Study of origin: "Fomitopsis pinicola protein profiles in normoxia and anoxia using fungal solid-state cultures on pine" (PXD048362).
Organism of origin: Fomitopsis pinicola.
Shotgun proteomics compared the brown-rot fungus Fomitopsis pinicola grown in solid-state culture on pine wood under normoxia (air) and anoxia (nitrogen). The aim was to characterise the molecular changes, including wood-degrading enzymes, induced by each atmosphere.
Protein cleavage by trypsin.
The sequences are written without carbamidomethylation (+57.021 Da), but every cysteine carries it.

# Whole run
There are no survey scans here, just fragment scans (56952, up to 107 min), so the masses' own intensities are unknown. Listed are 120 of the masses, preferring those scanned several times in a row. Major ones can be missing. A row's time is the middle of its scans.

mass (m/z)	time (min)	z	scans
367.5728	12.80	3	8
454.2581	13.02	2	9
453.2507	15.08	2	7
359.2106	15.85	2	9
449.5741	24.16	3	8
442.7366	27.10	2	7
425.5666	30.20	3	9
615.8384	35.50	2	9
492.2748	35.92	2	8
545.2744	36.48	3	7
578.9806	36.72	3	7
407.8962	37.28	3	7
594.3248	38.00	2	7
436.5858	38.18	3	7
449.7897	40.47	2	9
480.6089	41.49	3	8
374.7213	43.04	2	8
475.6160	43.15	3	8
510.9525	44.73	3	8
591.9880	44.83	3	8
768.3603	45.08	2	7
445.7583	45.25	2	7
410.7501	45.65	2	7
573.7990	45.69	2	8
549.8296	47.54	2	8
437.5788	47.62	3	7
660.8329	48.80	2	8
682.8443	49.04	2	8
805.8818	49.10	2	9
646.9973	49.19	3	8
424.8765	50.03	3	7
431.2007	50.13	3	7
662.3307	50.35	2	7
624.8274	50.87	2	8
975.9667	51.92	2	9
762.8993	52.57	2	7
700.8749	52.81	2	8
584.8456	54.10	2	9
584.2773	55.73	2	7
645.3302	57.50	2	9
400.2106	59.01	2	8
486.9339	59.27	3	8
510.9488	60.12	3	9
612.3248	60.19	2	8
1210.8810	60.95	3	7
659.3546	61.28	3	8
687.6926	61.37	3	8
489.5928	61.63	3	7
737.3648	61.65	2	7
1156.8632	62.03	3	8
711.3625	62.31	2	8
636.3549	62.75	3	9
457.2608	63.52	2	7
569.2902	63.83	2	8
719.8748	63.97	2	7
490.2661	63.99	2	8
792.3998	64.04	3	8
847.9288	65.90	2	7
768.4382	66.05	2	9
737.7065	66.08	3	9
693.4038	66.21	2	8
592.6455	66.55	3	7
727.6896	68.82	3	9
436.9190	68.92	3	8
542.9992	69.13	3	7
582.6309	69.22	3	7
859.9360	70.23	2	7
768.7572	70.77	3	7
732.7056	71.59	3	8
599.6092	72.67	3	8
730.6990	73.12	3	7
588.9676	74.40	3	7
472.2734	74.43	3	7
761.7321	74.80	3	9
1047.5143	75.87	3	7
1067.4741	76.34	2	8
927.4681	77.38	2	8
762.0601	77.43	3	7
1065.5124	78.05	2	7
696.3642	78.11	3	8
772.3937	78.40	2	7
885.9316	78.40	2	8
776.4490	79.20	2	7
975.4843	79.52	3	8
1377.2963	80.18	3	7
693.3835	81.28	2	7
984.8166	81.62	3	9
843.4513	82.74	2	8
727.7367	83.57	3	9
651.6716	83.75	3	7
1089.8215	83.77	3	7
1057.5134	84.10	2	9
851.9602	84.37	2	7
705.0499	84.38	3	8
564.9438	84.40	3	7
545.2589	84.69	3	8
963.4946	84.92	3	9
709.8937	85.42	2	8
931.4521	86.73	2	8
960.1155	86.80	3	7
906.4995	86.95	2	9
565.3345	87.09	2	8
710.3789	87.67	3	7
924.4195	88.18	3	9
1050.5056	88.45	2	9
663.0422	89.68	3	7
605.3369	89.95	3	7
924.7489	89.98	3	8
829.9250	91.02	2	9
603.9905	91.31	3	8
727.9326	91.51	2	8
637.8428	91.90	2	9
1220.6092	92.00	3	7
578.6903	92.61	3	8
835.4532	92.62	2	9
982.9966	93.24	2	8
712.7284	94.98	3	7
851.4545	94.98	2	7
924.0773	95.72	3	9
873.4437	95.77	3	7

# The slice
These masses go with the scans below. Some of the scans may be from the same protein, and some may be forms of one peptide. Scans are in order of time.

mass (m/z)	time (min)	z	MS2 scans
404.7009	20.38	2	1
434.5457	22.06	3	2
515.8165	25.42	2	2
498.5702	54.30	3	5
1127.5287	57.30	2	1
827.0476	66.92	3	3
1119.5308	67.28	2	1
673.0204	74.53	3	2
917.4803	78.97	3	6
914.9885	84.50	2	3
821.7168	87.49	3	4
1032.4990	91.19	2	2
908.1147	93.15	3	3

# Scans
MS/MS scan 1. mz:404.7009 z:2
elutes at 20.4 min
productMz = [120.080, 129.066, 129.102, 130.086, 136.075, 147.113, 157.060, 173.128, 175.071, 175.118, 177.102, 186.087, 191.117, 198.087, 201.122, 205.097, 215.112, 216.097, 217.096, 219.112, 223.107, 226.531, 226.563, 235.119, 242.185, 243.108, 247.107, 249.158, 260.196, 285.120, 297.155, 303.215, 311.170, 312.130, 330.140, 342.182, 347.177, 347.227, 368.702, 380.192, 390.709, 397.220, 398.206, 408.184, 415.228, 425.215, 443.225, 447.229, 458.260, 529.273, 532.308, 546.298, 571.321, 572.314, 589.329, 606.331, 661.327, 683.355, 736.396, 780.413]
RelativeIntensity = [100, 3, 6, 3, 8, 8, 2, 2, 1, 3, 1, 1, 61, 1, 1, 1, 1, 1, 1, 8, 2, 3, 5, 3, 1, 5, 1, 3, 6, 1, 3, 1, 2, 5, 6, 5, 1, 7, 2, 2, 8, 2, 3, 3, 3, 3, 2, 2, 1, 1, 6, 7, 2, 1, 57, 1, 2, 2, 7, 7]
Shortlist:
1. FDVNASR - 95%
Assigned peaks:
120.080 immonium F
175.118 y1
215.112 y4-H2O^2
447.229 y4
529.273 y5-NH3
546.298 y5
661.327 y6
Another precursor seems to contribute: AFGGQSLK [z=2] - y1 147.113, b2 219.112, y2 260.196, y3 347.227, y5 532.308, y6 589.329, y7 736.396

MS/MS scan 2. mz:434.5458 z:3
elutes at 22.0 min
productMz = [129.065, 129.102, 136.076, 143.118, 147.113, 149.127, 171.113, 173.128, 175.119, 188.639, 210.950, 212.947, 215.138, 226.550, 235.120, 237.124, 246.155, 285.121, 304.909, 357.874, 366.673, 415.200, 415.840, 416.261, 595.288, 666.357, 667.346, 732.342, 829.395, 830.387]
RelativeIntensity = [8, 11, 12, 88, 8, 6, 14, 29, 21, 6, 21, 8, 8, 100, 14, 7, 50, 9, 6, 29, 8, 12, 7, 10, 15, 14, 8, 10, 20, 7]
Shortlist:
1. GLGASSPHSFDAR - 99%
Assigned peaks:
129.065 int(GA)
143.118 a2
171.113 b2
175.119 y1
235.120 int(PH)
246.155 y2
366.673 y6^2
415.200 y7^2
595.288 y5
732.342 y6
829.395 y7

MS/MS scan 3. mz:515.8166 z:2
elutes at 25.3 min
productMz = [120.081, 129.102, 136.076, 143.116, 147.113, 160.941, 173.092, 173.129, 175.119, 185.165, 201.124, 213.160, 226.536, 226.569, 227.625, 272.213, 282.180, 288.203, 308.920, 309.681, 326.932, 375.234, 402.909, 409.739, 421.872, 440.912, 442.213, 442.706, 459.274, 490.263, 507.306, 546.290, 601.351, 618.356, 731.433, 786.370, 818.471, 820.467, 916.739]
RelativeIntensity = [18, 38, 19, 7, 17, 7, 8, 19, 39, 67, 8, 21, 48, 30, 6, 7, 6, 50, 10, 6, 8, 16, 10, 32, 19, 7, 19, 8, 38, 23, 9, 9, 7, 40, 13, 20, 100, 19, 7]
Shortlist:
1. LVSLKDTVR - 99%
Assigned peaks:
173.129 int(SL-CO)
175.119 y1
185.165 a2
201.124 int(SL)
213.160 b2
282.180 b3-H2O
309.681 y5^2
375.234 y3
409.739 y7^2
459.274 y8^2
490.263 y4
507.306 precursor-NH3^2
618.356 y5
731.433 y6
818.471 y7

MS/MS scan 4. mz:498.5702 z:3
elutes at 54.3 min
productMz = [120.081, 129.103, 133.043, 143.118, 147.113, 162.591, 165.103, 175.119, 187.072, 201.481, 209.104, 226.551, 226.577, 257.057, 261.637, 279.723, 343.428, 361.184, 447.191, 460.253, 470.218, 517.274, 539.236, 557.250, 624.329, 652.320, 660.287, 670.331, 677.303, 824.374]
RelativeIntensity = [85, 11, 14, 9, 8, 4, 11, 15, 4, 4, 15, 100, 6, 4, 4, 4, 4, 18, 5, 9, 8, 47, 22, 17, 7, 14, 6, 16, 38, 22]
Shortlist:
1. AHGGFSIFCGVGER - 99%
Assigned peaks:
120.081 immonium F
133.043 immonium C(cam)
175.119 y1
187.072 int(GE)
209.104 b2
361.184 y3
460.253 y4
470.218 b5
517.274 y5
539.236 b6-H2O
557.250 b6
652.320 b7-H2O
670.331 b7
677.303 y6
824.374 y7

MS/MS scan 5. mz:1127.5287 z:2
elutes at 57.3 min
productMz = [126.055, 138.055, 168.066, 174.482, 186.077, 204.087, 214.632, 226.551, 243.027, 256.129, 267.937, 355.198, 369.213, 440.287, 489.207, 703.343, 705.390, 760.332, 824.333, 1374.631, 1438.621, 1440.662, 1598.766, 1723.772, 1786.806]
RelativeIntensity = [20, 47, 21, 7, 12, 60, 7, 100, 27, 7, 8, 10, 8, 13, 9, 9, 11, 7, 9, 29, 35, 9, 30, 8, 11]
Shortlist:
1. IPSAVGYQPTLSTDM[Oxidation]GGMQER - 35%
2. IPSAVGYQPTLSTDMGGM[Oxidation]QER - 20%
3. something unlisted - 45%
The doubt is over which residue is modified.
Assigned peaks under the best match:
369.213 b4
824.333 y7
1374.631 y13-CH4SO
1438.621 y13
1786.806 y16

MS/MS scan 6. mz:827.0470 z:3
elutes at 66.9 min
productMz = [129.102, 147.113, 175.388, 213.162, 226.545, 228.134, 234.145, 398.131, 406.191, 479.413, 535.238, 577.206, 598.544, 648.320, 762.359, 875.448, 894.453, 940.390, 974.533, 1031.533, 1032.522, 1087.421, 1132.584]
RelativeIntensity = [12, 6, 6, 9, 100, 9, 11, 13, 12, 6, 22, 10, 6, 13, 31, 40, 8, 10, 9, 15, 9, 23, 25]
Shortlist:
1. EGNDLYHEM[Oxidation]IETGVINLEGDSK - 90%
Assigned peaks:
129.102 y1-H2O
147.113 y1
228.134 int(IN)
234.145 y2
398.131 b4-H2O
406.191 y4
535.238 y5
577.206 int(YHEM[Oxidation])
648.320 y6
762.359 y7
875.448 y8
940.390 b8-H2O
1031.533 y10
1087.421 b9-H2O
1132.584 y11

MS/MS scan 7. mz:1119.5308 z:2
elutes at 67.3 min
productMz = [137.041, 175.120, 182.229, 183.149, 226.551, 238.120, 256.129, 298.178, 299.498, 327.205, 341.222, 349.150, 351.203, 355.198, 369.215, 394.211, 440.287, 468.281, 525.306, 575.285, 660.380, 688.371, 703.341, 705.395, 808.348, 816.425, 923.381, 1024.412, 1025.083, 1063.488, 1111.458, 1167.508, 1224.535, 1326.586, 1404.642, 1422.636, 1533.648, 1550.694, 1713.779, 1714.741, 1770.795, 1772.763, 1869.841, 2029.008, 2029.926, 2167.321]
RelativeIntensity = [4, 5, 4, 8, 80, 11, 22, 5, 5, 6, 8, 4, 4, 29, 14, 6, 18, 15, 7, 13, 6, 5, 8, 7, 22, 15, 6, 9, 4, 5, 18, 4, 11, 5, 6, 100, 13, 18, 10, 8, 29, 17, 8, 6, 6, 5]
Shortlist:
1. IPSAVGYQPTLSTDMGGMQER - 99%
Assigned peaks:
175.120 y1
183.149 a2
238.120 int(PSA-H2O)
256.129 int(PSA)
298.178 b3
341.222 a4
349.150 int(GYQ)
351.203 b4-H2O
355.198 int(PSAV)
369.215 b4
440.287 a5
468.281 b5
525.306 b6
575.285 int(PSAVGY)
660.380 a7
688.371 b7
808.348 y7
816.425 b8
923.381 y8
1024.412 y9
1111.458 y10
1224.535 y11
1404.642 y13-H2O
1422.636 y13
1533.648 y14-NH3
1550.694 y14
1713.779 y15
1770.795 y16
1869.841 y17

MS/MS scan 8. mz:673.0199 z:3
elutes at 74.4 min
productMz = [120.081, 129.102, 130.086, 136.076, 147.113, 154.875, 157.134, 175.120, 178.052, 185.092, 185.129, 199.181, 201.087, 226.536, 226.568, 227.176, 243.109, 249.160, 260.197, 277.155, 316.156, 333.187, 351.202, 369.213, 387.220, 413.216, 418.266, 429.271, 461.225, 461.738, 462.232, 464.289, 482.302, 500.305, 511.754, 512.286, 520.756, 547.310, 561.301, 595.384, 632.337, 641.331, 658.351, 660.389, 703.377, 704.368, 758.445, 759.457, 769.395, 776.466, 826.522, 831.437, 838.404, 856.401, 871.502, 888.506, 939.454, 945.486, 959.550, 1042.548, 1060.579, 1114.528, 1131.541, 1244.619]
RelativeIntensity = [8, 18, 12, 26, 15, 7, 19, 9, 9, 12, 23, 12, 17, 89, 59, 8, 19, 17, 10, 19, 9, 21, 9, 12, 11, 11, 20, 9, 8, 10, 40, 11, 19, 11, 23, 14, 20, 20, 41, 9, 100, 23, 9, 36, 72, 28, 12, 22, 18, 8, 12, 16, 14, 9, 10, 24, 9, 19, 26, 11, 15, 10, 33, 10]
Shortlist:
1. PPAFVEQSTTAEVLETGIK - 99%
Assigned peaks:
120.081 immonium F
129.102 y1-H2O
130.086 y1-NH3
147.113 y1
260.197 y2
413.216 b4
418.266 y4
512.286 b5
547.310 y5
641.331 b6
660.389 y6
759.457 y7
769.395 b7
838.404 b8-H2O
888.506 y8
939.454 b9-H2O
959.550 y9
1060.579 y10

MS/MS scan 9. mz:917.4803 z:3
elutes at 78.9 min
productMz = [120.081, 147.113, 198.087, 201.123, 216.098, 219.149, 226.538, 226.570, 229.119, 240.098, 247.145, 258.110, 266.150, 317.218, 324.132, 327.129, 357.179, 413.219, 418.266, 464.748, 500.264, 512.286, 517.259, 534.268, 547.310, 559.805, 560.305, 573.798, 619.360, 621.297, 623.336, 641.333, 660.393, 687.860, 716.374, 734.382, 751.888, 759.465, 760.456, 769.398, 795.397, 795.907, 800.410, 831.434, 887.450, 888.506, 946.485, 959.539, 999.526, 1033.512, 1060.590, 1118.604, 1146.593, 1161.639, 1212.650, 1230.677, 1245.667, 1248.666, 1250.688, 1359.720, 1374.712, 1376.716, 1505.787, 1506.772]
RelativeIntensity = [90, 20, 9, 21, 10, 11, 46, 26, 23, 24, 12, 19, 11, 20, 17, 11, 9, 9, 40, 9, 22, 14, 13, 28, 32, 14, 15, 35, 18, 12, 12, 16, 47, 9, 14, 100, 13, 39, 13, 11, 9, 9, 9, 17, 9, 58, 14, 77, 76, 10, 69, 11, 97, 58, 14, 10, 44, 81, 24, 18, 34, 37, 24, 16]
Compared with scan 8, this peptide measures about 733.38 Da heavier. Shared peaks include that scan's y1, y4, y5, y6, y7, y8, y9 and y10. Moved by the same mass: that scan's b4 to 1146.593 (b11 here), b5 to 1245.667 (b12 here), b6 to 1374.712 (b13 here).
Shortlist:
1. LSPIHADPPAFVEQSTTAEVLETGIK - 99%
Assigned peaks:
120.081 immonium F
147.113 y1
198.087 int(QS-H2O)
201.123 b2
216.098 int(QS)
219.149 int(FV-CO)
229.119 int(VE)
240.098 int(EQ-H2O)
247.145 int(FV)
258.110 int(EQ)
266.150 int(PPA)
317.218 y3
324.132 int(HAD)
357.179 int(VEQ)
413.219 int(PPAF)
418.266 y4
464.748 b9^2
500.264 b10^2
512.286 int(PPAFV)
534.268 int(PIHAD)
547.310 y5
573.798 b11^2
619.360 b6
623.336 b12^2
641.333 int(PPAFVE)
660.393 y6
687.860 b13^2
716.374 b7-H2O
734.382 b7
751.888 b14^2
759.465 y7
795.397 b15^2
831.434 b8
887.450 b17-H2O^2
888.506 y8
959.539 y9
999.526 b10
1060.590 y10
1118.604 a11
1146.593 b11
1161.639 y11
1245.667 b12
1248.666 y12
1359.720 y13-NH3
1374.712 b13
1376.716 y13
1505.787 y14

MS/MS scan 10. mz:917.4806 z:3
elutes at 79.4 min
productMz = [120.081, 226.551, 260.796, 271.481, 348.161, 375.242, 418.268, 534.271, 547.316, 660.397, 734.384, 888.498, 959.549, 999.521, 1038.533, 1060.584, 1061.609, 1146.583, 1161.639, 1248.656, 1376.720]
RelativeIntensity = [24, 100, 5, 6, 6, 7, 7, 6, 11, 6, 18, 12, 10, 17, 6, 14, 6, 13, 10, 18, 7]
The same precursor as scan 9. Shared peaks include that scan's y5, y6, y8, y9, y10, y11, y12 and y13.
Shortlist:
1. LSPIHADPPAFVEQSTTAEVLETGIK - 90%
Assigned peaks:
120.081 immonium F
418.268 y4
547.316 y5
660.397 y6
734.384 b7
888.498 y8
959.549 y9
999.521 b10
1060.584 y10
1146.583 b11
1161.639 y11
1248.656 y12
1376.720 y13

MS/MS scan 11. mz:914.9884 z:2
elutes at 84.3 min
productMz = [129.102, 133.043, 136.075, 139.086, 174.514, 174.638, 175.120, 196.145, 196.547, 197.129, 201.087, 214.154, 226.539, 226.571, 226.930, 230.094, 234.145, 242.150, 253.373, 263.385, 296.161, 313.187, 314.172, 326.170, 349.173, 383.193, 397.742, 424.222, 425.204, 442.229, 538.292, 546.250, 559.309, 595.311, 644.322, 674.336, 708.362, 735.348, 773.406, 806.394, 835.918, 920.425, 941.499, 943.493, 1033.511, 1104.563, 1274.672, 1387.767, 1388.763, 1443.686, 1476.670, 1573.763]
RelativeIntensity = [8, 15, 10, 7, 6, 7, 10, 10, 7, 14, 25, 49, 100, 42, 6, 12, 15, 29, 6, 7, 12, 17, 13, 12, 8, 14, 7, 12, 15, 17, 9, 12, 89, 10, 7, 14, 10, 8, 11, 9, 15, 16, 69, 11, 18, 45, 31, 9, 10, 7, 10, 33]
Shortlist:
1. QIAELGIYPAVDPLDSK - 99%
Assigned peaks:
129.102 y1-H2O
136.075 immonium Y
201.087 int(AE)
214.154 a2
234.145 y2
242.150 b2
296.161 b3-NH3
313.187 b3
314.172 int(IAE)
326.170 int(DPL)
349.173 y3
383.193 int(PAVD)
424.222 b4-H2O
425.204 b4-NH3
442.229 b4
538.292 b5-NH3
559.309 y5
595.311 b6-NH3
674.336 y6
773.406 y7
941.499 y9
1104.563 y10
1274.672 y12
Another precursor seems to contribute: CPPSDQLLNALMDNSR [z=2] - y1 175.120, y6 735.348, y8 920.425, y9 1033.511, y14 1573.763

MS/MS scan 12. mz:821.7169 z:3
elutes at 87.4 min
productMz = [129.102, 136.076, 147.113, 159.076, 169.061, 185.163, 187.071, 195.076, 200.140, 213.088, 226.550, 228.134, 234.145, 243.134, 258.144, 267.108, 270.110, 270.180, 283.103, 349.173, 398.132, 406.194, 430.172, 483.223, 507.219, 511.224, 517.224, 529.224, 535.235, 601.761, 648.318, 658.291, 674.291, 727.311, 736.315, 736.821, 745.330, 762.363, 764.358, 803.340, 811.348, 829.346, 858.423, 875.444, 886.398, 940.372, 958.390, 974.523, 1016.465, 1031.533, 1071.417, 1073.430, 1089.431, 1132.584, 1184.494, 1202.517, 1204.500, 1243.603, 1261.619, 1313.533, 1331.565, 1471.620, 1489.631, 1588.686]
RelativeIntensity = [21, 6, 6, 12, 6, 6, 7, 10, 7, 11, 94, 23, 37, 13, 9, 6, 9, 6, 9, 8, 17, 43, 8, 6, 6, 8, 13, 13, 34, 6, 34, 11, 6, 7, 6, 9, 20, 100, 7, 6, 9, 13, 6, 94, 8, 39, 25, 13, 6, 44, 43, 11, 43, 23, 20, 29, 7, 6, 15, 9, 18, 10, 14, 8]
Compared with scan 6, the neutral mass is about 15.99 Da lighter. Shared peaks include that scan's y2, y4, y5, y6, y7, y8, y10 and y11.
Shortlist:
1. EGNDLYHEMIETGVINLEGDSK - 99%
Assigned peaks:
129.102 y1-H2O
136.076 immonium Y
147.113 y1
159.076 a2
169.061 b2-H2O
187.071 b2
200.140 int(IN-CO)
228.134 int(IN)
234.145 y2
243.134 int(IE)
258.144 int(TGV)
267.108 int(HE)
270.180 int(GVI)
283.103 b3-H2O
349.173 y3
398.132 b4-H2O
406.194 y4
430.172 int(YHE)
517.224 y5-H2O
529.224 b5
535.235 y5
601.761 b10^2
648.318 y6
736.315 b13-H2O^2
736.821 b13-H2O^2 iso1
762.363 y7
811.348 b7-H2O
829.346 b7
858.423 y8-NH3
875.444 y8
940.372 b8-H2O
958.390 b8
974.523 y9
1031.533 y10
1071.417 b9-H2O
1089.431 b9
1132.584 y11
1184.494 b10-H2O
1202.517 b10
1243.603 y12-H2O
1261.619 y12
1313.533 b11-H2O
1331.565 b11
1471.620 b13-H2O
1489.631 b13
1588.686 b14

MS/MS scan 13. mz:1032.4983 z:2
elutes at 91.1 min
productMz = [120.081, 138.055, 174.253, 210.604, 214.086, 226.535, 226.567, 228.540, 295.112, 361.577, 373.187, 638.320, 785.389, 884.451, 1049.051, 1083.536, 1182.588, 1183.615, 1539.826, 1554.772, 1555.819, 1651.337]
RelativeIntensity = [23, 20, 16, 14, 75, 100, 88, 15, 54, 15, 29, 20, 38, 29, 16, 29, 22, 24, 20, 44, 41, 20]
Shortlist:
1. FM[Oxidation]SQPFQVAQVFTGFEGK - 90%
Assigned peaks:
120.081 immonium F
295.112 b2
373.187 int(QPF)
638.320 y6
785.389 y7
884.451 y8
1083.536 y10
1554.772 y14

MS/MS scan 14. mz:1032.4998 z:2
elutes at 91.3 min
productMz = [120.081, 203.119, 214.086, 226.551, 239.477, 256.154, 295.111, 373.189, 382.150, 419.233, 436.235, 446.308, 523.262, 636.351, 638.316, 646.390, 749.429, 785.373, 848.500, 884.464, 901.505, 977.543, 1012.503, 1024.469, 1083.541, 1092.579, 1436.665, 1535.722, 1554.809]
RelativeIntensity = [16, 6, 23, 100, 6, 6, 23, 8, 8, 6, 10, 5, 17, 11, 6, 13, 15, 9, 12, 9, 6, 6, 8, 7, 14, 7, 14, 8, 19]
Same precursor as scan 13 and at about the same time. Recurring here: scan 13's b2, y6, y7, y8 and y10.
Shortlist:
1. FM[Oxidation]SQPFQVAQVFTGFEGK - 90%
Assigned peaks:
120.081 immonium F
295.111 b2
373.189 int(QPF)
382.150 b3
638.316 y6
785.373 y7
884.464 y8
1012.503 y9
1083.541 y10
1554.809 y14

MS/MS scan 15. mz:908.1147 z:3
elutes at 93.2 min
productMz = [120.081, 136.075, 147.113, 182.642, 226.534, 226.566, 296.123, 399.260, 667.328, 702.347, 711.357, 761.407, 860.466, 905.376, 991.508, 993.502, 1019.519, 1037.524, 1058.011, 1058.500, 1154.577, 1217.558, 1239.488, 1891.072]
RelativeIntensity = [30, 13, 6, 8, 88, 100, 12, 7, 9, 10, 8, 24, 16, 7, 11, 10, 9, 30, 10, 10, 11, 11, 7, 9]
Shortlist:
1. EILSGAHDTLPESAFYMVGTIEDVK - 90%
Assigned peaks:
120.081 immonium F
136.075 immonium Y
147.113 y1
702.347 b14-H2O^2
711.357 b14^2
761.407 y7
860.466 y8
991.508 y9
1019.519 b10-H2O
1037.524 b10
1154.577 y10

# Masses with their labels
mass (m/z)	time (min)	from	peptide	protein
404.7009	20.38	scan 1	FDVNASR	NAD-binding protein (S8G0S5)
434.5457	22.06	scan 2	GLGASSPHSFDAR	Cytosolic endo-beta-N-acetylglucosaminidase TIM barrel domain-containing protein (S8E8Y5)
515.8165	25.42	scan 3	LVSLKDTVR	ATP synthase subunit beta (S8FSB8)
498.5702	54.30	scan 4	AHGGFSIFCGVGER	ATP synthase subunit beta (S8FSB8)
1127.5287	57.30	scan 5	IPSAVGYQPTLSTDM[Oxidation]GGMQER (only a guess)	ATP synthase subunit beta (S8FSB8), if the peptide is right
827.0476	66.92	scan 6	EGNDLYHEM[Oxidation]IETGVINLEGDSK	ATP synthase subunit beta (S8FSB8)
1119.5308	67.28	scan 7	IPSAVGYQPTLSTDMGGMQER	ATP synthase subunit beta (S8FSB8)
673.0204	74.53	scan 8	PPAFVEQSTTAEVLETGIK	ATP synthase subunit beta (S8FSB8)
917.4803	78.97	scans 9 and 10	LSPIHADPPAFVEQSTTAEVLETGIK	ATP synthase subunit beta (S8FSB8)
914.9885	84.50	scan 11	QIAELGIYPAVDPLDSK	ATP synthase subunit beta (S8FSB8)
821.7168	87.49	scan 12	EGNDLYHEMIETGVINLEGDSK	ATP synthase subunit beta (S8FSB8)
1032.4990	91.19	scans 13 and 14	FM[Oxidation]SQPFQVAQVFTGFEGK	ATP synthase subunit beta (S8FSB8)
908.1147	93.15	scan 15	EILSGAHDTLPESAFYMVGTIEDVK	ATP synthase subunit beta (S8FSB8)

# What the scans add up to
- Scans 3, 4, 6, 7, 8, 9, 10, 11, 12, 13, 14 and 15: 9 peptides of ATP synthase subunit beta (FOMPIDRAFT_159522, S8FSB8, Fomitopsis schrenkii). These scans cover residues 174-199, 237-250, 253-274, 335-355, 398-414, 473-499 and 503-527 of its 540 residues. Scan 5 may belong here too.